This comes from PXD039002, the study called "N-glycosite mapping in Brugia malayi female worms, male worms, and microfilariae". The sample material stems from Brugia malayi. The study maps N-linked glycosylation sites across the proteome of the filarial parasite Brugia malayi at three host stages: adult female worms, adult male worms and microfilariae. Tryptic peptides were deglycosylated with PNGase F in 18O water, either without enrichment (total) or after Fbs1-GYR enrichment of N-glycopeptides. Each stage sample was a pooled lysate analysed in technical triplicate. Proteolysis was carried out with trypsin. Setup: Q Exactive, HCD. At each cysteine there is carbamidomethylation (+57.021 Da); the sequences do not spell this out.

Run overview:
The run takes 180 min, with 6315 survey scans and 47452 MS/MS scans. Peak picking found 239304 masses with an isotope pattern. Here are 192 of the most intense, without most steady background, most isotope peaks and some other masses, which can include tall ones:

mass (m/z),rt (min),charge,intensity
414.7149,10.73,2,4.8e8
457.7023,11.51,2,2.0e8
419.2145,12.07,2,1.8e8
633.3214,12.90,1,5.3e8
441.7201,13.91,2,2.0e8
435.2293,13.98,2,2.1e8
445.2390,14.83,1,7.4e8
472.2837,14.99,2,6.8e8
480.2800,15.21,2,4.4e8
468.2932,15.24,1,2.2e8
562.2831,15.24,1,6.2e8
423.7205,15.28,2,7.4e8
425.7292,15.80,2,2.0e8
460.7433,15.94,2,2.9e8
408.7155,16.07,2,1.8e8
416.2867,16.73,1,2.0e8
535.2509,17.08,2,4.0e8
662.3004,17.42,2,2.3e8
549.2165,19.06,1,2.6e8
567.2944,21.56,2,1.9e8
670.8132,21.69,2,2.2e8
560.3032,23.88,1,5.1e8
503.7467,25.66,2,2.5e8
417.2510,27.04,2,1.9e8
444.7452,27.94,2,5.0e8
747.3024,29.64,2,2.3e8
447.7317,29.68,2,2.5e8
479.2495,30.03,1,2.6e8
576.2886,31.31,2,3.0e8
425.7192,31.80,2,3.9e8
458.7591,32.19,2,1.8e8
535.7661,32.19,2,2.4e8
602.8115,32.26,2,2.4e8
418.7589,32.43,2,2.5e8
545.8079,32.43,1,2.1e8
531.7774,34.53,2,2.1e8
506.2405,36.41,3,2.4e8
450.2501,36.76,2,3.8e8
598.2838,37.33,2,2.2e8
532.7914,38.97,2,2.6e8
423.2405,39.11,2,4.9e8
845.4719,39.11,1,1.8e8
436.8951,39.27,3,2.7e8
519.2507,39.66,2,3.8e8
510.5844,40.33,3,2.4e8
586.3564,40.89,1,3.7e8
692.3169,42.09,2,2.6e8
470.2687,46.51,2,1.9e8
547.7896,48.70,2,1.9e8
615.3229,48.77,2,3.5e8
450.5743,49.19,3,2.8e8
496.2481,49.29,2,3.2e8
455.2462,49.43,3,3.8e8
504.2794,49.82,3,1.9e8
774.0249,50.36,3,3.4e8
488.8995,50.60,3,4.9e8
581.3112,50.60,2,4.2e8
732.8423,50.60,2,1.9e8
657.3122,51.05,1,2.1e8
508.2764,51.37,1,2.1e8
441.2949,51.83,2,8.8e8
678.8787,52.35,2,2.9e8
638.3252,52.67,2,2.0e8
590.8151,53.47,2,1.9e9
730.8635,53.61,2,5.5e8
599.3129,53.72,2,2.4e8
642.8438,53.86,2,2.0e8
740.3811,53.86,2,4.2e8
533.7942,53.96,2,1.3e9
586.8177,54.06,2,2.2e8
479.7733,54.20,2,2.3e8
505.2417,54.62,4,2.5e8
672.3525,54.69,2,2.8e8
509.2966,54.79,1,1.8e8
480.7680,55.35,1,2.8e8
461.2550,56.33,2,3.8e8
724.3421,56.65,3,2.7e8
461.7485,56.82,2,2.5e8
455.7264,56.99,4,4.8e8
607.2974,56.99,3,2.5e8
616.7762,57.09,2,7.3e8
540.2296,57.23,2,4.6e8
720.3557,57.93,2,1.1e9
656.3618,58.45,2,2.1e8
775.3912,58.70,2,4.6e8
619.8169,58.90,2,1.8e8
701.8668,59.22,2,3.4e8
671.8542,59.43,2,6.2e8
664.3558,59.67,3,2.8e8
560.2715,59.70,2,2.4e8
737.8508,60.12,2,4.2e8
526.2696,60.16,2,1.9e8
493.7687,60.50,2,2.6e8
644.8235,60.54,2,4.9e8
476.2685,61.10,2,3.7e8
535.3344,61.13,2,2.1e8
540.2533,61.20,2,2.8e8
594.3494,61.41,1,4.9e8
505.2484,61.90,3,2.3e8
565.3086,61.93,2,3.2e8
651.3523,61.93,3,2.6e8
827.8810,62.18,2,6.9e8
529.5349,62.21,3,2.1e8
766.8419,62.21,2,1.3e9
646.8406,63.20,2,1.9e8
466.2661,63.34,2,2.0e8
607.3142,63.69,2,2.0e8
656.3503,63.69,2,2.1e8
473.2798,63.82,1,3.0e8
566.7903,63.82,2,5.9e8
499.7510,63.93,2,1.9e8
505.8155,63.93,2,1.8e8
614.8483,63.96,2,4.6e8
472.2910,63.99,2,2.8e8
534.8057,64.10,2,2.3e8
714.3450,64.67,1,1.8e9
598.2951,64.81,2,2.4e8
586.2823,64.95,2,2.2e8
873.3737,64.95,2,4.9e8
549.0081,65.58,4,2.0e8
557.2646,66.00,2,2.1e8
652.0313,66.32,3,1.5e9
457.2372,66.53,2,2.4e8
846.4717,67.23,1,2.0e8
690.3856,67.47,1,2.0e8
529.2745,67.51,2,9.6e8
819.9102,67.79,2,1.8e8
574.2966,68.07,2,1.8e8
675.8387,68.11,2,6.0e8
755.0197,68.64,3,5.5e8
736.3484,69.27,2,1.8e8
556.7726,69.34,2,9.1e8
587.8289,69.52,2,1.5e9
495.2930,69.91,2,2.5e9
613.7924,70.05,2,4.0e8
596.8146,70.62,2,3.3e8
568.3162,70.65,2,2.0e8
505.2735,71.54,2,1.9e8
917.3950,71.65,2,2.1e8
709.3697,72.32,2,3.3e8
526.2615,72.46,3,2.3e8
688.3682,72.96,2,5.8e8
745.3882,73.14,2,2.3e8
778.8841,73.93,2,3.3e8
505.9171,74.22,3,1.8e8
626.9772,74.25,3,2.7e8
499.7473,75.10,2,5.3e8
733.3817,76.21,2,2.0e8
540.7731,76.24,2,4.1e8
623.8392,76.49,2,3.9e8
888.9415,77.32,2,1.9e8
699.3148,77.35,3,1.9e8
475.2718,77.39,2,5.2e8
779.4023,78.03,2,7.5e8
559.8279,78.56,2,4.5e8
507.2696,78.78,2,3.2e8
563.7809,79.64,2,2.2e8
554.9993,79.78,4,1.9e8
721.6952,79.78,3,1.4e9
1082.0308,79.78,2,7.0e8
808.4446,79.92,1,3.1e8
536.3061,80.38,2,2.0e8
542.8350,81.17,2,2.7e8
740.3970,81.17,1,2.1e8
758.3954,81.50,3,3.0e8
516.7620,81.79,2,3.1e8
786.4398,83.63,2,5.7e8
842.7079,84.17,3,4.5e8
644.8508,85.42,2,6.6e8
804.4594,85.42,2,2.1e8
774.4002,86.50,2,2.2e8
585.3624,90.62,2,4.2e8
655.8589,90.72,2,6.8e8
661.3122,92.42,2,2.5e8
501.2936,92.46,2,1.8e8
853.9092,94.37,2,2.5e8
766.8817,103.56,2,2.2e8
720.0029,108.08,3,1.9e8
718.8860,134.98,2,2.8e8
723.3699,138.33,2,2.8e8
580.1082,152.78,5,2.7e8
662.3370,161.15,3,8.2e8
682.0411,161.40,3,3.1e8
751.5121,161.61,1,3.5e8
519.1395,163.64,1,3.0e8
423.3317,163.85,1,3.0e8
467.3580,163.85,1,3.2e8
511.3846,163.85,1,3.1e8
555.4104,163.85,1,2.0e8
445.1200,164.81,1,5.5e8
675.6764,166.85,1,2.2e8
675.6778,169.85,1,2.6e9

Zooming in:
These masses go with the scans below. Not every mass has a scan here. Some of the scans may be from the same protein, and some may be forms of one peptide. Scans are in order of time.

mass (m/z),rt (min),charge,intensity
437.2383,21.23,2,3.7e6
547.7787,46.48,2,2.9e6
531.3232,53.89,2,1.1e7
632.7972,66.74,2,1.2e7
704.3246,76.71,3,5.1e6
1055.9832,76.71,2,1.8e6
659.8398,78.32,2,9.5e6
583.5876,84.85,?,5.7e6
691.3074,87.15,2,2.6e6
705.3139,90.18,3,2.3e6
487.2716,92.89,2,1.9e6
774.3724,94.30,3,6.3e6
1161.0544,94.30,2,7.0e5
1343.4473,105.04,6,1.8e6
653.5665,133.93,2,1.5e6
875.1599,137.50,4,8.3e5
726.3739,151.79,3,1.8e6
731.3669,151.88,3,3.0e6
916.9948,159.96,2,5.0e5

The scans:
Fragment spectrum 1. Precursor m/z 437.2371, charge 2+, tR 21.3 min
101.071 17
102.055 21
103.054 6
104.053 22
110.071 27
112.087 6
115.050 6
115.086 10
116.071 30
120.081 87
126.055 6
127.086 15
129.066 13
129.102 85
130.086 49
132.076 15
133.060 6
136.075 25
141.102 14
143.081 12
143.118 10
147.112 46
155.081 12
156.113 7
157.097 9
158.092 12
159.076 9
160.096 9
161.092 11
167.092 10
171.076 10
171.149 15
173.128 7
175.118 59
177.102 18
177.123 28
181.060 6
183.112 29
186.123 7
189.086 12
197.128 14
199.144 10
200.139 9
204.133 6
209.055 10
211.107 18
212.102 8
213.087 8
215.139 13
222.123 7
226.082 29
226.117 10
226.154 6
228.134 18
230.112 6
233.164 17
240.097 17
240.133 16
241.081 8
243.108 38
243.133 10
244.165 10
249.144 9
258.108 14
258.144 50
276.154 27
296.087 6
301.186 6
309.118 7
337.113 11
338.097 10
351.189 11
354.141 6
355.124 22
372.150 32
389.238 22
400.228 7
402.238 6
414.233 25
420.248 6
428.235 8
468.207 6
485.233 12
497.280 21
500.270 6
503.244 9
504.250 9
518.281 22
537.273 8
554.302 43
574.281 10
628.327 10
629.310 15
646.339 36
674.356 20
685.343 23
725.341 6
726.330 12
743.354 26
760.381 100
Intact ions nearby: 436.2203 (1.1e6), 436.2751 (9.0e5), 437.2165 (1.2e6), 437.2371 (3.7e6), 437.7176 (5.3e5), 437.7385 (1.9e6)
Matched peaks:
760.381 y6
129.102 y1-H2O
258.144 y2-H2O
130.086 y1-NH3
147.112 y1
646.339 y5
372.150 int NQE
276.154 y2
743.354 y6-NH3
389.238 y3
518.281 y4
102.055 imm. E
228.134 b2
211.107 b2-NH3
101.071 imm. Q
629.310 y5-NH3
485.233 b4
628.327 y5-H2O
200.139 a2
428.235 parent-H2O^2
354.141 int NQE-H2O
500.270 y4-H2O
468.207 b4-NH3
Likeliest peptide: INQEIEK
Est. probability: 98%
Also possible: -
From: Guanine nucleotide-binding protein subunit alpha (Bma-egl-30, A0A4E9FFC7)

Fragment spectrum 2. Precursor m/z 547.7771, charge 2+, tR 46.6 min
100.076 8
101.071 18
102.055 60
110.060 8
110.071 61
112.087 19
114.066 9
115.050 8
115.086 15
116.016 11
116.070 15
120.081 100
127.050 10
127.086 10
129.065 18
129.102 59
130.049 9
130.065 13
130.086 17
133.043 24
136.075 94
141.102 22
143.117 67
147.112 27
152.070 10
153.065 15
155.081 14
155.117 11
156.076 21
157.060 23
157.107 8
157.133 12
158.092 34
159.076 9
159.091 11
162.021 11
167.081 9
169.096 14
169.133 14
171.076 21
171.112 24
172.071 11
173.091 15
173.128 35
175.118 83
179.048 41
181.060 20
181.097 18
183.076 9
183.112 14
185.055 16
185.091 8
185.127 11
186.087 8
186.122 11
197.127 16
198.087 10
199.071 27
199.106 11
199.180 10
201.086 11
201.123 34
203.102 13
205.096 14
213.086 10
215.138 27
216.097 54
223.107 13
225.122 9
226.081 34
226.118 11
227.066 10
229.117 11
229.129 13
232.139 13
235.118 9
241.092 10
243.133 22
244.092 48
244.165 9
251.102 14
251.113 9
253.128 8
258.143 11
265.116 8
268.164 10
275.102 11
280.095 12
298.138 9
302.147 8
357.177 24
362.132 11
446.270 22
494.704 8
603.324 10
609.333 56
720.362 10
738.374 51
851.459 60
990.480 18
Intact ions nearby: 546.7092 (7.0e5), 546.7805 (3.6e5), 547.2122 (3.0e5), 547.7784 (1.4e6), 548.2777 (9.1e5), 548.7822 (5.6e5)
Matched peaks:
136.075 imm. Y
175.118 y1
102.055 imm. E
851.459 y7
609.333 y5
216.097 a2
738.374 y6
244.092 b2
158.092 y1-NH3
226.081 b2-H2O
357.177 b3
446.270 y4
112.087 imm. R-NH3
229.129 y2-NH3
227.066 b2-NH3
720.362 y6-H2O
157.107 y1-H2O
Likeliest peptide: NELEYSIAR
Est. probability: 99%
Also possible: -
From: NADH dehydrogenase [ubiquinone] 1 alpha subcomplex subunit 10, mitochondrial (bma-nuo-4, A0A0H5SNW0)

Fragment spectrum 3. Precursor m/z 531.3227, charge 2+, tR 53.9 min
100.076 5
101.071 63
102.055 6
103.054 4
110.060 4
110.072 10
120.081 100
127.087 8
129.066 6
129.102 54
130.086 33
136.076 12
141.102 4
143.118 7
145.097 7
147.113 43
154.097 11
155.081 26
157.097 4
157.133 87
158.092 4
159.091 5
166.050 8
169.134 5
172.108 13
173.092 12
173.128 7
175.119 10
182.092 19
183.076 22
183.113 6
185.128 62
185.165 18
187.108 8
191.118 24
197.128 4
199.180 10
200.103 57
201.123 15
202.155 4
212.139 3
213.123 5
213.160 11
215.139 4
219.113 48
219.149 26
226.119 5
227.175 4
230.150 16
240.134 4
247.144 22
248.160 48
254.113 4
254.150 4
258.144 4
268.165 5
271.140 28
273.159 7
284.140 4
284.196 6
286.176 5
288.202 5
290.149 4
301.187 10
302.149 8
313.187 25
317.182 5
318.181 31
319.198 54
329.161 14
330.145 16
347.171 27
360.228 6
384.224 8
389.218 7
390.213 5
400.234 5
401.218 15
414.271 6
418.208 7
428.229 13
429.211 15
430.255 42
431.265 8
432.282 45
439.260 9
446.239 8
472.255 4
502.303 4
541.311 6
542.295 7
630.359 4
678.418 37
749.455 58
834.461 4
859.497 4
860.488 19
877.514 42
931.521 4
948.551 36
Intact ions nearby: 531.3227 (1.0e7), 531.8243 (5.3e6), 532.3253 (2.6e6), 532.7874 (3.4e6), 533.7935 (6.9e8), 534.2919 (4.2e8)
Matched peaks:
120.081 imm. F
157.133 a2
101.071 imm. Q
185.128 b2
749.455 y7
200.103 int AQ
129.102 y1-H2O
319.198 y3
248.160 y2
219.113 int AF
432.282 y4
147.113 y1
430.255 y8-H2O^2
877.514 y8
678.418 y6
948.551 y9
130.086 y1-NH3
318.181 int AFV
271.140 int AQA
347.171 int QAF
155.081 int AT-H2O
219.149 int FV-CO
313.187 b3
191.118 int AF-CO
247.144 int FV
860.488 y8-NH3
185.165 int VI-CO
230.150 y2-H2O
172.108 int AQ-CO
173.092 int AT
213.160 int VI
301.187 y3-H2O
439.260 y8^2
431.265 int AFVI
384.224 b4
446.239 int QAFV
418.208 int AQAF
145.097 int AT-CO
360.228 int FVI
414.271 y4-H2O
284.196 int VIA
286.176 int IAT
268.165 int IAT-H2O
630.359 b6
859.497 y8-H2O
931.521 y9-NH3
Likeliest peptide: IAQAFVIATK
Est. probability: 99%
Also possible: -
From: Large ribosomal subunit protein eL6 (Bma-rpl-6, A0A0H5SB29)

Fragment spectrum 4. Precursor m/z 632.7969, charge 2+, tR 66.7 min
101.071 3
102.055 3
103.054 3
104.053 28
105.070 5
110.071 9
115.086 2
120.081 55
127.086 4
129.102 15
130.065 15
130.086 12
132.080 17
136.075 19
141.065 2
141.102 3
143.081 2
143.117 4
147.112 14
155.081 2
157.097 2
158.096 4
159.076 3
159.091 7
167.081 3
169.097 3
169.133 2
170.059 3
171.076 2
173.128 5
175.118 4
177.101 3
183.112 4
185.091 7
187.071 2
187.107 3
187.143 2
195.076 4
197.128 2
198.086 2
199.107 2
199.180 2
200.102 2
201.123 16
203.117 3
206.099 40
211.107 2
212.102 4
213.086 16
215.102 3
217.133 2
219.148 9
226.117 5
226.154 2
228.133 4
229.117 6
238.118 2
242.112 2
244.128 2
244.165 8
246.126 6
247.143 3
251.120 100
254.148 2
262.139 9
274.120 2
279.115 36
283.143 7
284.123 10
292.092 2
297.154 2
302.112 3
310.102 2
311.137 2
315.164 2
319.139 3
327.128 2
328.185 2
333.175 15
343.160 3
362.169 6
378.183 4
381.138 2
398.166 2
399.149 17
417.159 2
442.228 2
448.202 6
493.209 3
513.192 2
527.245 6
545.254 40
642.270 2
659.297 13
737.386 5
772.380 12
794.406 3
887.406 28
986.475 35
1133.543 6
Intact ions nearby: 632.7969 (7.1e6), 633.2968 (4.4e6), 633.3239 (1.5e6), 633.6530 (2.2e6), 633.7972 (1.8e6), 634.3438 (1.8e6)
Matched peaks:
251.120 a2
120.081 imm. F
545.254 y5
279.115 b2
986.475 y9
104.053 imm. M
887.406 y8
399.149 int PDAD
213.086 int PD
201.123 int DL-CO
129.102 y1-H2O
333.175 y3
147.112 y1
659.297 y6
772.380 y7
130.086 y1-NH3
284.123 int PDA
219.148 int FV-CO
262.139 y2
185.091 int PD-CO
1133.543 y10
229.117 int DL
527.245 y5-H2O
362.169 int FVD
448.202 y4
228.133 int LN
378.183 b3
212.102 int NP
247.143 int FV
215.102 int VD
493.209 b4
187.107 int VD-CO
159.076 int DA-CO
343.160 int DLN
642.270 y6-NH3
315.164 y3-H2O
328.185 int VDL
244.128 y2-H2O
187.071 int DA
327.128 int NPD
398.166 int NPDA
442.228 int VDLN
Likeliest peptide: MFVDLNPDADK
Est. probability: 99%
Also possible: -
From: Guanine nucleotide-binding protein subunit alpha (Bma-egl-30, A0A4E9FFC7)

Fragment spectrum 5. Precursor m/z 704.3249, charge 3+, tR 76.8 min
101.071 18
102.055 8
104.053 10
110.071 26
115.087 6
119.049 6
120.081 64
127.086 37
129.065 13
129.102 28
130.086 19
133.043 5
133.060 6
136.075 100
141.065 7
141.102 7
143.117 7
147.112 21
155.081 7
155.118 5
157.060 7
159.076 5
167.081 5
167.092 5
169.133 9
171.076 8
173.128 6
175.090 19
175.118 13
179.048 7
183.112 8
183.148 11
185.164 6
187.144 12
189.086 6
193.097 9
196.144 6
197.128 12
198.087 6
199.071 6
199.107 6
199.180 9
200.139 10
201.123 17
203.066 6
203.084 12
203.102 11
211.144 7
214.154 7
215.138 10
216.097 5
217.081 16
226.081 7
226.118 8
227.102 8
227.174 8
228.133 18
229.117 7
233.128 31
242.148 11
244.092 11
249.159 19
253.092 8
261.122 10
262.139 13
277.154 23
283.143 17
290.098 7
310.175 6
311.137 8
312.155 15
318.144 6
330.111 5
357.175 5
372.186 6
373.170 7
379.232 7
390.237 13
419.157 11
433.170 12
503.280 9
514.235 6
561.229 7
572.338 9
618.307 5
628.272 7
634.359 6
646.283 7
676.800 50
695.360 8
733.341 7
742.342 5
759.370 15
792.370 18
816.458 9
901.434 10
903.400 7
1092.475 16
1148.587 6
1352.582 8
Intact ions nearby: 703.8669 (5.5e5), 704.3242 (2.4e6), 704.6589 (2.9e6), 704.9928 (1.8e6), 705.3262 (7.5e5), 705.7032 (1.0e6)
Matched peaks:
136.075 imm. Y
676.800 y12^2
129.102 y1-H2O
147.112 y1
130.086 y1-NH3
175.090 a2
101.071 imm. Q
792.370 y7
1092.475 y10
759.370 b7
262.139 y2
433.170 int PYGD
203.084 b2
419.157 b4
104.053 imm. M
503.280 y4
1352.582 y12
646.283 b6
903.400 y8-NH3
628.272 y11^2
290.098 int SSD
733.341 y13^2
373.170 y3-NH3
561.229 int PYGDQ
372.186 y3-H2O
514.235 b5-H2O
318.144 int PYG
742.342 b7-NH3
357.175 int DLQ
618.307 y5
Likeliest peptide: AMDTLNIPYGDQSSDLQDK
Est. probability: 99%
Also possible: -
From: Guanine nucleotide-binding protein subunit alpha (Bma-egl-30, A0A4E9FFC7)

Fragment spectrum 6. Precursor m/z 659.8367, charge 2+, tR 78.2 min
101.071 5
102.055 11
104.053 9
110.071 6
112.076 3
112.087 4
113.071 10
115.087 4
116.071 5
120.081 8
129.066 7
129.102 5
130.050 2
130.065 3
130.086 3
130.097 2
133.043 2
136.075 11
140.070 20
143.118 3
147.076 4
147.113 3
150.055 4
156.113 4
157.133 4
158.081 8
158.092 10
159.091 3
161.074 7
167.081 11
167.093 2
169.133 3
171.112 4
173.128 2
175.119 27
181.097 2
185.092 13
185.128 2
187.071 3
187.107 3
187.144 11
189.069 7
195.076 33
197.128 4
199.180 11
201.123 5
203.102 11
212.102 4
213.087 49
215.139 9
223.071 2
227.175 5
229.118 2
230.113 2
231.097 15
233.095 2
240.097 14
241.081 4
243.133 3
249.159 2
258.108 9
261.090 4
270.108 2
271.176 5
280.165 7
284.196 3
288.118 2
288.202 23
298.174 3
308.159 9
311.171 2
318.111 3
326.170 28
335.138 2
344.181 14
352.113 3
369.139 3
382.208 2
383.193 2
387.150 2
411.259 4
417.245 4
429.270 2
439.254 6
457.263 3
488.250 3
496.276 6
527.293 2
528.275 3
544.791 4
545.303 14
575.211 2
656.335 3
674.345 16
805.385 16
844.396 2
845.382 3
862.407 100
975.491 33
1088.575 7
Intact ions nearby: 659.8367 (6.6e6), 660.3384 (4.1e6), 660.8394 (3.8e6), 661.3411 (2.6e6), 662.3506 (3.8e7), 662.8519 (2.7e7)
Matched peaks:
862.407 y7
213.087 b2-H2O
975.491 y8
326.170 b3-H2O
175.119 y1
288.202 y2
805.385 y6
674.345 y5
231.097 b2
344.181 b3
240.097 int EQ-H2O
545.303 y4
102.055 a1
203.102 a2
187.144 int TL-CO
199.180 int LL-CO
158.092 y1-NH3
258.108 int EQ
104.053 imm. M
215.139 int TL
161.074 int GM-CO
189.069 int GM
1088.575 y9
496.276 b5-H2O
439.254 b4-H2O
101.071 imm. Q
271.176 y2-NH3
227.175 int LL
197.128 int TL-H2O
544.791 y9^2
261.090 int ME
171.112 int LG
112.087 imm. R-NH3
417.245 y3
284.196 int LLG
845.382 y7-NH3
488.250 y8^2
318.111 int GME
656.335 y5-H2O
243.133 int EL
369.139 int EQE-H2O
528.275 y4-NH3
457.263 b4
143.118 int LG-CO
233.095 int ME-CO
429.270 a4
527.293 y4-H2O
230.113 int EQ-CO
844.396 y7-H2O
387.150 int EQE
Likeliest peptide: ETLLGMEQELR
Est. probability: 99%
Also possible: -
From: UTP--glucose-1-phosphate uridylyltransferase (Bm13963, A0A1I9G4L1)

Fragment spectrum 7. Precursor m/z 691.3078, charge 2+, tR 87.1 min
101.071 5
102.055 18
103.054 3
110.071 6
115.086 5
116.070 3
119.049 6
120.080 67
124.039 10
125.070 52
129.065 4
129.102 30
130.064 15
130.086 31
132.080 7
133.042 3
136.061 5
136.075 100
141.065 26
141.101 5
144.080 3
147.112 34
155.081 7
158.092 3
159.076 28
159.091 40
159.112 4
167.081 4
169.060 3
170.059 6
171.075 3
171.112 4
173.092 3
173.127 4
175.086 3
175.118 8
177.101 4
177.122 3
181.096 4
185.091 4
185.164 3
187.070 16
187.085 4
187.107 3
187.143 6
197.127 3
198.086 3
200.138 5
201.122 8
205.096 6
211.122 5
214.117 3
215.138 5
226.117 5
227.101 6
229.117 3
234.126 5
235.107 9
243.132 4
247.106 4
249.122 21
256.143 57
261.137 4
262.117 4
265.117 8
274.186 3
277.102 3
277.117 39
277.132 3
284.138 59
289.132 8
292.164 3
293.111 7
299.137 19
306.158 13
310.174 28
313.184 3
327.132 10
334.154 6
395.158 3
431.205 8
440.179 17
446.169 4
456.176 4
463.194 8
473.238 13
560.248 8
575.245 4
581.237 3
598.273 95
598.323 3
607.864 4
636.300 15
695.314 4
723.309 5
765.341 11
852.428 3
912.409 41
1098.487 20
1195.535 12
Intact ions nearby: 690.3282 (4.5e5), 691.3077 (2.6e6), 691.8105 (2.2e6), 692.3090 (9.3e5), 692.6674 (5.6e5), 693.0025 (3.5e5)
Matched peaks:
136.075 imm. Y
598.273 y8^2
120.080 imm. F
284.138 int PW
256.143 int PW-CO
912.409 y6
159.091 imm. W
277.117 int FE
147.112 y1
130.086 y1-NH3
129.102 y1-H2O
159.076 a2
310.174 y2
249.122 int FE-CO
1098.487 y7
299.137 int YY-CO
102.055 imm. E
440.179 int FEY
187.070 b2
636.300 y4
306.158 int WF-CO
473.238 y3
1195.535 y8
765.341 y5
327.132 int YY
265.117 int EY-CO
560.248 int EPWF
463.194 int WFE
431.205 int PWF
293.111 int EY
227.101 int EP
334.154 int WF
723.309 int PWFEY
456.176 int EYY
292.164 y2-H2O
169.060 b2-H2O
Likeliest peptide: GEPWFEYYYK
Est. probability: 99%
Also possible: -
From: NADH dehydrogenase [ubiquinone] 1 alpha subcomplex subunit 10, mitochondrial (bma-nuo-4, A0A0H5SNW0)

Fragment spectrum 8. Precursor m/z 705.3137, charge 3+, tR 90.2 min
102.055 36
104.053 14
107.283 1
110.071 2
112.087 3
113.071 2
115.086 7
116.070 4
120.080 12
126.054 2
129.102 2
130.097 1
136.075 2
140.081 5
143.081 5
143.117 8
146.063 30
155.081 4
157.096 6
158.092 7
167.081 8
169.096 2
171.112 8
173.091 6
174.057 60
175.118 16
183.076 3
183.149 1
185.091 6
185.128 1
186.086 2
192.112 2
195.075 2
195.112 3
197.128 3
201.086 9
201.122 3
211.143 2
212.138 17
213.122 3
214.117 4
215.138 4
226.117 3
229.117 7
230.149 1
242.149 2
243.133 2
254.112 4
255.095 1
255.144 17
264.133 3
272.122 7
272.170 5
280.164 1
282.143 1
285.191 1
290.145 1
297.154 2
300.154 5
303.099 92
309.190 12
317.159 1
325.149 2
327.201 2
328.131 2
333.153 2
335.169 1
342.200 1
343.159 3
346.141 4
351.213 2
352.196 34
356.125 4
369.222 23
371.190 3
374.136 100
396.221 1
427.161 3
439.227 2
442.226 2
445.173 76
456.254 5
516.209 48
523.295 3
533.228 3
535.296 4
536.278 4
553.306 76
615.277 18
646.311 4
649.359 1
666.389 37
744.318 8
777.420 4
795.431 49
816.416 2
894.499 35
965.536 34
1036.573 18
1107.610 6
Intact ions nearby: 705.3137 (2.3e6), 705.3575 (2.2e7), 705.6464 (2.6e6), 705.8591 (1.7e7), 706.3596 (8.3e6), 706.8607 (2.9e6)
Matched peaks:
102.055 imm. E
175.118 y1
120.080 imm. F
158.092 a2
646.311 y5
533.228 y4
112.087 imm. R-NH3
816.416 y7
333.153 b3
186.086 b2
290.145 y2
Likeliest peptide: NAFQCFDVDNSGLLNEDR
Est. probability: 35%
Also possible: -
From: BMA-MLC-4, isoform a (bma-mlc-4, A0A0J9Y1P5), if the peptide is right

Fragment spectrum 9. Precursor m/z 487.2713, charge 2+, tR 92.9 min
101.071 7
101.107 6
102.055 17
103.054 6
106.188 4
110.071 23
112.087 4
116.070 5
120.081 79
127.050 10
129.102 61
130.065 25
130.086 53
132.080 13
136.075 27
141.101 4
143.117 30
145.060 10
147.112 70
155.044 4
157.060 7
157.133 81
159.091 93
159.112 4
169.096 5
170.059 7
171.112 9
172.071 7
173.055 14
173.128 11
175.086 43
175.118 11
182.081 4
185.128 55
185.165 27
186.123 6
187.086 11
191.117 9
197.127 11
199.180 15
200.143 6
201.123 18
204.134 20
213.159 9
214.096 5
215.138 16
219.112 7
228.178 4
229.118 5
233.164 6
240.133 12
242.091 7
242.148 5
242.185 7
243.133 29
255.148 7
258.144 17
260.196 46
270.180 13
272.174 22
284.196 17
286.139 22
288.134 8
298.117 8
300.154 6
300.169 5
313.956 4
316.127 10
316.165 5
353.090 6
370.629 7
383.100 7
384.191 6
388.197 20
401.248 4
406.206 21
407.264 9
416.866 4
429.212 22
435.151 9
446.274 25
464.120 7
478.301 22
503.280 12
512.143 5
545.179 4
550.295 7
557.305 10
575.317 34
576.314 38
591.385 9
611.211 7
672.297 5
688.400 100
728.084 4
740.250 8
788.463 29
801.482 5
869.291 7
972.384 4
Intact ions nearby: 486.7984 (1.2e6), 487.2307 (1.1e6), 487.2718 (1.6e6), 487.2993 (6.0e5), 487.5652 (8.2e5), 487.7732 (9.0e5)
Matched peaks:
688.400 y5
159.091 imm. W
147.112 y1
129.102 y1-H2O
130.086 y1-NH3
260.196 y2
575.317 y4
446.274 y3
286.139 b3
429.212 int IEW
284.196 int GII
102.055 imm. E
258.144 a3
173.055 b2
557.305 y4-H2O
145.060 a2
242.185 y2-H2O
101.107 imm. K
801.482 y6
155.044 b2-H2O
401.248 y6^2
Likeliest peptide: DGIIEWLK
Est. probability: 99%
Also possible: -
From: Bm16931 (Bm16931, A0A0H5S8B1)

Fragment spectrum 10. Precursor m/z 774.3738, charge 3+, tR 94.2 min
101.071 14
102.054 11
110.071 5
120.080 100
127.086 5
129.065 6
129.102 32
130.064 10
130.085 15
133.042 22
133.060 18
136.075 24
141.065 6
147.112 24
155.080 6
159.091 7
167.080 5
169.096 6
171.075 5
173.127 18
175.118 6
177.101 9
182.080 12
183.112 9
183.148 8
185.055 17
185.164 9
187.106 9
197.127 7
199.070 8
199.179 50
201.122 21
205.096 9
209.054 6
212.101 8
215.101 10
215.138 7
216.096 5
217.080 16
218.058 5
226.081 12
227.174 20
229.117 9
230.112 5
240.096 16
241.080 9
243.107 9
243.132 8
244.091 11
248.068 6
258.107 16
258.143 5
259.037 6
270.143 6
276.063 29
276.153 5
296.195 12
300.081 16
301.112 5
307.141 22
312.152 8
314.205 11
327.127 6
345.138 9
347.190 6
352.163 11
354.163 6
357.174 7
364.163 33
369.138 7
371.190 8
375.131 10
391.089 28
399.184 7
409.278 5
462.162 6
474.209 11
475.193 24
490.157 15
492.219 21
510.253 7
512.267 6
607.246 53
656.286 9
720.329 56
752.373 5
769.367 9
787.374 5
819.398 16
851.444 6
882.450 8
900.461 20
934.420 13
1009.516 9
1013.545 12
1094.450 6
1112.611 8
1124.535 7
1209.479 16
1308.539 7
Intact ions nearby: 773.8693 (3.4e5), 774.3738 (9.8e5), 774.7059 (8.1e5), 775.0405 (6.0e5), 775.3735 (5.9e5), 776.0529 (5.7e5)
Matched peaks:
720.329 y6
607.246 y5
199.179 a2
364.163 y3
129.102 y1-H2O
391.089 int DCD
475.193 y4-NH3
147.112 y1
133.042 imm. C(cam)
307.141 y2
492.219 y4
227.174 b2
900.461 b8
1209.479 y10
819.398 y7
490.157 int VDCD
130.085 y1-NH3
101.071 imm. Q
934.420 y8
296.195 b3-H2O
1013.545 b9
474.209 y4-H2O
314.205 b3
102.054 imm. E
375.131 int VDC
345.138 int SEQ
371.190 int QEL
1112.611 b10
882.450 b8-H2O
1308.539 y11
357.174 int IDQ
1094.450 y9
327.127 int SEQ-H2O
301.112 int DQG
409.278 b4-H2O
Likeliest peptide: LISLSEQELVDCDVIDQGCK
Est. probability: 99%
Also possible: -
From: Uncharacterized protein (Bm1575, A0A4E9G181)

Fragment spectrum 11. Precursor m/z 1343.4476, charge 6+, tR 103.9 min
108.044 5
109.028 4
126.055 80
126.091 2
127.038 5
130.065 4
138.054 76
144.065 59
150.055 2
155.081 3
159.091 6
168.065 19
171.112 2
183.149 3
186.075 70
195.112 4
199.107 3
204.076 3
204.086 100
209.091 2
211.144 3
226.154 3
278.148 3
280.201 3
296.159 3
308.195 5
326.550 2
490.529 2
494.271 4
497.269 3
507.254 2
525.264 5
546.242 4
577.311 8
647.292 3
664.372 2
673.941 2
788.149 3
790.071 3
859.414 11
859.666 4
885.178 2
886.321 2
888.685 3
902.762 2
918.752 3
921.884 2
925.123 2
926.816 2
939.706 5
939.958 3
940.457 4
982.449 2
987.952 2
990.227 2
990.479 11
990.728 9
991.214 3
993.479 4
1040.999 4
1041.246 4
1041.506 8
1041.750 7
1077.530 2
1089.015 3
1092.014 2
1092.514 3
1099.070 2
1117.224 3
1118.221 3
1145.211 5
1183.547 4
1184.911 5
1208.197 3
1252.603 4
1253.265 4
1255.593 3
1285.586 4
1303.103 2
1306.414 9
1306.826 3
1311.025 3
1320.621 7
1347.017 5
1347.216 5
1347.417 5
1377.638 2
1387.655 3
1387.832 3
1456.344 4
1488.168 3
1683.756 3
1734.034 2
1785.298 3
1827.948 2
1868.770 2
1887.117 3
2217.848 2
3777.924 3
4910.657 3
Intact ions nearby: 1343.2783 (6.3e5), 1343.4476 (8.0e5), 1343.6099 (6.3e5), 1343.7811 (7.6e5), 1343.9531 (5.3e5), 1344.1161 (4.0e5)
Matched peaks: no ion series assigned
Likeliest peptide: no confident match

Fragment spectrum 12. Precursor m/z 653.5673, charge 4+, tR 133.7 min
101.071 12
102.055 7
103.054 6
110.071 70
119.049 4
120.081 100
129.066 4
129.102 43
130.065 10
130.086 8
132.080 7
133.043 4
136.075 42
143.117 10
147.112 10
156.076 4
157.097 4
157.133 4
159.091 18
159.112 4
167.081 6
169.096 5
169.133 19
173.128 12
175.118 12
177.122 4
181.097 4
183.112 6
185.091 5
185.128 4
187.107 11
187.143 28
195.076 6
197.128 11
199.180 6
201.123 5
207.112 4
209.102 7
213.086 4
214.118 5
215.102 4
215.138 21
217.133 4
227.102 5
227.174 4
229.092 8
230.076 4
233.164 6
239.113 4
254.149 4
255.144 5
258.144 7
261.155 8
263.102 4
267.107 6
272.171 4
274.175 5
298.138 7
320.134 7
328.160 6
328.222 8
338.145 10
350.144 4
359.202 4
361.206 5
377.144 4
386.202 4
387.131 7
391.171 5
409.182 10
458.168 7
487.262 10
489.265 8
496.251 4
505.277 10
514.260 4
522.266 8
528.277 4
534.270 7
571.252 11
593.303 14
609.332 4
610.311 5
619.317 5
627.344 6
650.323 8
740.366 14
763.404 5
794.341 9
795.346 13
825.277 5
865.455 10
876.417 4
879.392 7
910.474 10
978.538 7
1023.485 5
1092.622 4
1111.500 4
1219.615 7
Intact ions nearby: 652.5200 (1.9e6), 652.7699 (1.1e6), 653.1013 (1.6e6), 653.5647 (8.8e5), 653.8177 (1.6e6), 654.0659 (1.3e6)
Matched peaks:
120.081 imm. F
110.071 imm. H
136.075 imm. Y
740.366 b7
593.303 b6
175.118 y1
101.071 imm. Q
338.145 b3
910.474 b9
409.182 b4
487.262 y4
794.341 y13^2
650.323 y5
522.266 b5
320.134 b3-H2O
102.055 a1
879.392 y15^2
763.404 y6
255.144 y2-NH3
391.171 b4-H2O
133.043 imm. C(cam)
359.202 y3
350.144 int PDH
272.171 y2
Likeliest peptide: EAHALAFLGLPDHECGELYQSPR selected as M+1
Est. probability: 99%
Also possible: -
From: NADH dehydrogenase [ubiquinone] 1 alpha subcomplex subunit 10, mitochondrial (bma-nuo-4, A0A0H5SNW0)

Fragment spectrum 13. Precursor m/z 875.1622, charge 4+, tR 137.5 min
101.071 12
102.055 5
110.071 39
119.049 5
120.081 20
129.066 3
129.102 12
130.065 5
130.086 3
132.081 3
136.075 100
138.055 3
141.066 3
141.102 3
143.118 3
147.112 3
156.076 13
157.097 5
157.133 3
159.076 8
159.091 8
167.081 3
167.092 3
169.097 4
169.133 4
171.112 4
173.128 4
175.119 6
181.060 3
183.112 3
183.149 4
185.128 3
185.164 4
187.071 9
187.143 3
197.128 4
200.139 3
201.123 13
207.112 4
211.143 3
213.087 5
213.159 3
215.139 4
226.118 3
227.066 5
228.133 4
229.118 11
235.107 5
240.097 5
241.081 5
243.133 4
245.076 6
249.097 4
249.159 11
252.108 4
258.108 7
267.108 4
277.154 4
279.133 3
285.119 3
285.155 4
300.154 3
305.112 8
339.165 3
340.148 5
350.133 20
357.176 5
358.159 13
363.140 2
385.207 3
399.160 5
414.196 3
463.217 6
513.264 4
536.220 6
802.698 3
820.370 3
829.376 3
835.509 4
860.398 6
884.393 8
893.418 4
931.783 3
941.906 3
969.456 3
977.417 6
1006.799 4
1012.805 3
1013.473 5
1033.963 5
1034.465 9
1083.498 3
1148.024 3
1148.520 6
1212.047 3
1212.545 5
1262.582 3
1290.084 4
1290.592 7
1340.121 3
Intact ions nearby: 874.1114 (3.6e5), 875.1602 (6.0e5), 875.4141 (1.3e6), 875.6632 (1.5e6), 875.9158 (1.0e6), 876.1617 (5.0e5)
Matched peaks:
136.075 imm. Y
110.071 imm. H
350.133 b3
201.123 int DL-CO
358.159 int LED
156.076 y1
129.102 int VG-CO
101.071 imm. Q
229.118 int DL
249.159 int YL-CO
1034.465 y17^2 13C
187.071 b2
159.076 a2
884.393 y14^2
258.108 int QE
1290.592 y22^2 13C
860.398 y22^3
245.076 int ED
977.417 y16^2
1148.520 y19^2 13C
536.220 y4
463.217 b4
102.055 imm. E
227.066 int ED-H2O
357.176 int VQE
1212.545 y20^2 13C
340.148 int LED-H2O
399.160 y3
213.087 int DP
157.097 int VG
1033.963 y17^2
240.097 int QE-H2O
235.107 int AY
228.133 int VQ
267.108 y2-H2O
215.139 int LE-CO
252.108 int HN
185.164 int LV-CO
1290.084 y22^2
207.112 int AY-CO
243.133 int LE
893.418 y23^3
277.154 int YL
285.155 int GVQ
185.128 int IA
1083.498 y18^2
414.196 int GVQE
941.906 y15^2
1148.024 y19^2
1212.047 y20^2
969.456 y25^3
820.370 b7
339.165 int VQE-H2O
157.133 int IA-CO
200.139 int VQ-CO
285.119 y2
300.154 int IAD
213.159 int LV
385.207 int DLVG
Likeliest peptide: DAYLEDLVGVQEVIADPTHQSYYNQIHNEH
Est. probability: 99%
Also possible: -
From: NADH dehydrogenase [ubiquinone] 1 alpha subcomplex subunit 10, mitochondrial (bma-nuo-4, A0A0H5SNW0)

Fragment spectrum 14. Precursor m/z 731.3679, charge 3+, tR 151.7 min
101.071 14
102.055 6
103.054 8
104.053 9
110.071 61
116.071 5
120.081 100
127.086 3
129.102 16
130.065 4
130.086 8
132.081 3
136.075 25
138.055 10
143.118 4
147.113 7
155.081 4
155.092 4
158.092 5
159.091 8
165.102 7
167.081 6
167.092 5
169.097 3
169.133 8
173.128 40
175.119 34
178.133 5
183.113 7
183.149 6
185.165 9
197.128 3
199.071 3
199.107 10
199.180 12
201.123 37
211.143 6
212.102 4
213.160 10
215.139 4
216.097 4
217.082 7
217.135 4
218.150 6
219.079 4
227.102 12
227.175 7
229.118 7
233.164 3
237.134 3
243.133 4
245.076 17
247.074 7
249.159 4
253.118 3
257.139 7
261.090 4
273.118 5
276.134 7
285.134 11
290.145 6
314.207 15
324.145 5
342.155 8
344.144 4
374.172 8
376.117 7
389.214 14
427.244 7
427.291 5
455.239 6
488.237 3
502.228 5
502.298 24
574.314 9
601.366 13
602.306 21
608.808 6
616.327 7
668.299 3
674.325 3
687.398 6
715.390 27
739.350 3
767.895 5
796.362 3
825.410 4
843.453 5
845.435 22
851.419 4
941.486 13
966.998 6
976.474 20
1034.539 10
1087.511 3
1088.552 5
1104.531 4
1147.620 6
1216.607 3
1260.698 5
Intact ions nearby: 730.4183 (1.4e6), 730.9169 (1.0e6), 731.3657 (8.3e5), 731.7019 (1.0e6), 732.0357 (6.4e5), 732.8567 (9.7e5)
Matched peaks:
120.081 imm. F
110.071 imm. H
201.123 int EV-CO
175.119 y1
715.390 b6
502.298 y4
845.435 y7
602.306 b5
976.474 y8
245.076 int DE
389.214 y3
101.071 imm. Q
601.366 y5
941.486 b8
227.102 int PE
285.134 int FH
199.107 int PE-CO
213.160 int VL
574.314 a5
104.053 imm. M
185.165 int VL-CO
374.172 int PEF
342.155 int GFH
229.118 int EV
376.117 int MDE
276.134 int FQ
427.244 a4
217.082 int DE-CO
247.074 int MD
257.139 int FH-CO
102.055 imm. E
290.145 y2
183.149 int IP-CO
211.143 int IP
455.239 b4
687.398 a6
608.808 b10^2
158.092 y1-NH3
1088.552 b9
273.118 y2-NH3
502.228 int PEFQ
344.144 int DEV
219.079 int MD-CO
143.118 a2
1104.531 y9
796.362 b13^2
674.325 b11^2
1087.511 y9-NH3
739.350 y12^2
1216.607 b10
Likeliest peptide: LGFHFIPEFQMDEVLVDR
Est. probability: 99%
Also possible: -
From: NADH dehydrogenase [ubiquinone] 1 alpha subcomplex subunit 10, mitochondrial (bma-nuo-4, A0A0H5SNW0)

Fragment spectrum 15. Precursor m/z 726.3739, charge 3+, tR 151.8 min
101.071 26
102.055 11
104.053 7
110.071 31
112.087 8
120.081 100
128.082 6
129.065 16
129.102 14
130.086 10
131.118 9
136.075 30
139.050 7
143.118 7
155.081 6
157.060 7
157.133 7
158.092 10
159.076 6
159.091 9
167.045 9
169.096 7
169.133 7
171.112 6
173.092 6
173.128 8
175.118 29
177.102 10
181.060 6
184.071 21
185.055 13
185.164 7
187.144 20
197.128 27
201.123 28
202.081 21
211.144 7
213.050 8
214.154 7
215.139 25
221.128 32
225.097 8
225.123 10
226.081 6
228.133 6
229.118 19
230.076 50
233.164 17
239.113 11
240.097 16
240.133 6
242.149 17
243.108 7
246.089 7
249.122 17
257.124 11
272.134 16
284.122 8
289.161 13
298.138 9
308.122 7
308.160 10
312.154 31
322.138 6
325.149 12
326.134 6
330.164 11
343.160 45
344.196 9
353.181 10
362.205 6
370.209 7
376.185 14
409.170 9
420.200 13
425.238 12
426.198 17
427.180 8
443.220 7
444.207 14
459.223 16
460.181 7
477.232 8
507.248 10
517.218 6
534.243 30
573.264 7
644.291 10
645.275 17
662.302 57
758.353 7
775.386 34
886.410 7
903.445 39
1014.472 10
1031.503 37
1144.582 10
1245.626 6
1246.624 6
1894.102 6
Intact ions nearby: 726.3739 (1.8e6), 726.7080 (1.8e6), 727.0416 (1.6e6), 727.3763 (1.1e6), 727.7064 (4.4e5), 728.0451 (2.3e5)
Matched peaks:
120.081 imm. F
662.302 y5
230.076 b2
343.160 b3
903.445 y7
1031.503 y8
775.386 y6
221.128 int TF-CO
312.154 int DLT-H2O
534.243 y4
175.118 y1
201.123 int DL-CO
197.128 int LT-H2O
101.071 imm. Q
215.139 int LT
202.081 a2
187.144 int LT-CO
229.118 int DL
242.149 int LQ
249.122 int TF
645.275 y5-NH3
426.198 b4-H2O
272.134 y2-NH3
376.185 int FLD
444.207 b4
420.200 y3
289.161 y2
325.149 b3-H2O
257.124 int QQ
330.164 int DLT
1144.582 y9
1014.472 y8-NH3
158.092 y1-NH3
344.196 int LTF-H2O
213.050 b2-NH3
112.087 imm. R-NH3
477.232 int DLTF
427.180 b4-NH3
214.154 int LQ-CO
246.089 int NM
370.209 int LQQ
886.410 y7-NH3
243.108 int QN
573.264 b5-H2O
104.053 imm. M
758.353 y6-NH3
1245.626 y10
1246.624 y10 13C
517.218 y4-NH3
326.134 b3-NH3
362.205 int LTF
Likeliest peptide: NDLTFLDLTLQQIQNMNR
Est. probability: 99%
Also possible: -
From: UTP--glucose-1-phosphate uridylyltransferase (Bm13963, A0A1I9G4L1)

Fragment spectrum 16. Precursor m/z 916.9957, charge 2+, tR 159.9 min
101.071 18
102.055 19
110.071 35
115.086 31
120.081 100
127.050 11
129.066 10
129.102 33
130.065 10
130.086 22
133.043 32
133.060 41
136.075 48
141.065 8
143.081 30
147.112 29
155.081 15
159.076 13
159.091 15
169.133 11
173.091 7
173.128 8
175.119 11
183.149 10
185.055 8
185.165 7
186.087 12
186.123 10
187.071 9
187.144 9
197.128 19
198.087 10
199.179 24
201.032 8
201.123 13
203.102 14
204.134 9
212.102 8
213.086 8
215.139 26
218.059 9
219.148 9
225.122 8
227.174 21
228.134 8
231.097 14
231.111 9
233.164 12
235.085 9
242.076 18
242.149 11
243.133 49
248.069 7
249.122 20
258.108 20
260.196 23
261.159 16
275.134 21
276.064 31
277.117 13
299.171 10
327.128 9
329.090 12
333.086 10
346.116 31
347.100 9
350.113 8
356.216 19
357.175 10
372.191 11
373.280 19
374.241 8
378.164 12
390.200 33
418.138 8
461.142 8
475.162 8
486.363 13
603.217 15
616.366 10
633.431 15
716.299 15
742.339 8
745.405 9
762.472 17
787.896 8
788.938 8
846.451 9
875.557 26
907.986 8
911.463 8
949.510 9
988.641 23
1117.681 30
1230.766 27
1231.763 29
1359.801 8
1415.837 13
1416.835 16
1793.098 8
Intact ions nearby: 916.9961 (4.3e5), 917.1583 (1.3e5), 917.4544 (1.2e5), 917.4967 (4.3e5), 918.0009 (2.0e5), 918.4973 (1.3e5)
Matched peaks: no ion series assigned
Likeliest peptide: no reliable match

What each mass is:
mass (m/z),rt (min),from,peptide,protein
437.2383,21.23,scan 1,INQEIEK,Bma-egl-30
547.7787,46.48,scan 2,NELEYSIAR,bma-nuo-4
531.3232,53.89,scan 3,IAQAFVIATK,Bma-rpl-6
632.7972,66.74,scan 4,MFVDLNPDADK,Bma-egl-30
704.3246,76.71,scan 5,AMDTLNIPYGDQSSDLQDK,Bma-egl-30
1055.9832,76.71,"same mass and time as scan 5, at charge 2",AMDTLNIPYGDQSSDLQDK,Bma-egl-30
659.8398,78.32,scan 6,ETLLGMEQELR,UTP--glucose-1-phosphate uridylyltransferase (A0A1I9G4L1)
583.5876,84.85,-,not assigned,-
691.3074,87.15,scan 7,GEPWFEYYYK,bma-nuo-4
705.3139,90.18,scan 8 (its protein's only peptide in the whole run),NAFQCFDVDNSGLLNEDR (only a guess),"bma-mlc-4, if the peptide is right (rests on one peptide)"
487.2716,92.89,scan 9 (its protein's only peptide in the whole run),DGIIEWLK,Bm16931 (A0A0H5S8B1) (rests on one peptide)
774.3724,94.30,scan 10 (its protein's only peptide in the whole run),LISLSEQELVDCDVIDQGCK,Uncharacterized protein (A0A4E9G181) (rests on one peptide)
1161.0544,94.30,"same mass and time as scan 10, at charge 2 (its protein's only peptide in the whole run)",LISLSEQELVDCDVIDQGCK,Uncharacterized protein (A0A4E9G181) (rests on one peptide)
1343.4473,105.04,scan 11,not assigned,-
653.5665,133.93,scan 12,EAHALAFLGLPDHECGELYQSPR selected as M+1,bma-nuo-4
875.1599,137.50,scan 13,DAYLEDLVGVQEVIADPTHQSYYNQIHNEH,bma-nuo-4
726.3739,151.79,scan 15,NDLTFLDLTLQQIQNMNR,UTP--glucose-1-phosphate uridylyltransferase (A0A1I9G4L1)
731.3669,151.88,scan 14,LGFHFIPEFQMDEVLVDR,bma-nuo-4
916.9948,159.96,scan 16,not assigned,-

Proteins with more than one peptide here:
- Scans 1, 4 and 5: 3 peptides of Guanine nucleotide-binding protein subunit alpha (Bma-egl-30, A0A4E9FFC7). These scans cover residues 15-21, 87-105 and 308-318 of its 355 residues.
- Scans 2, 7, 12, 13 and 14: 5 peptides of NADH dehydrogenase [ubiquinone] 1 alpha subcomplex subunit 10, mitochondrial (bma-nuo-4, A0A0H5SNW0). These scans cover residues 101-118, 321-329, 337-359 and 401-440 of its 440 residues.
- Scans 6 and 15: 2 peptides of UTP--glucose-1-phosphate uridylyltransferase (Bm13963, A0A1I9G4L1). These scans cover residues 61-71 and 168-185 of its 540 residues.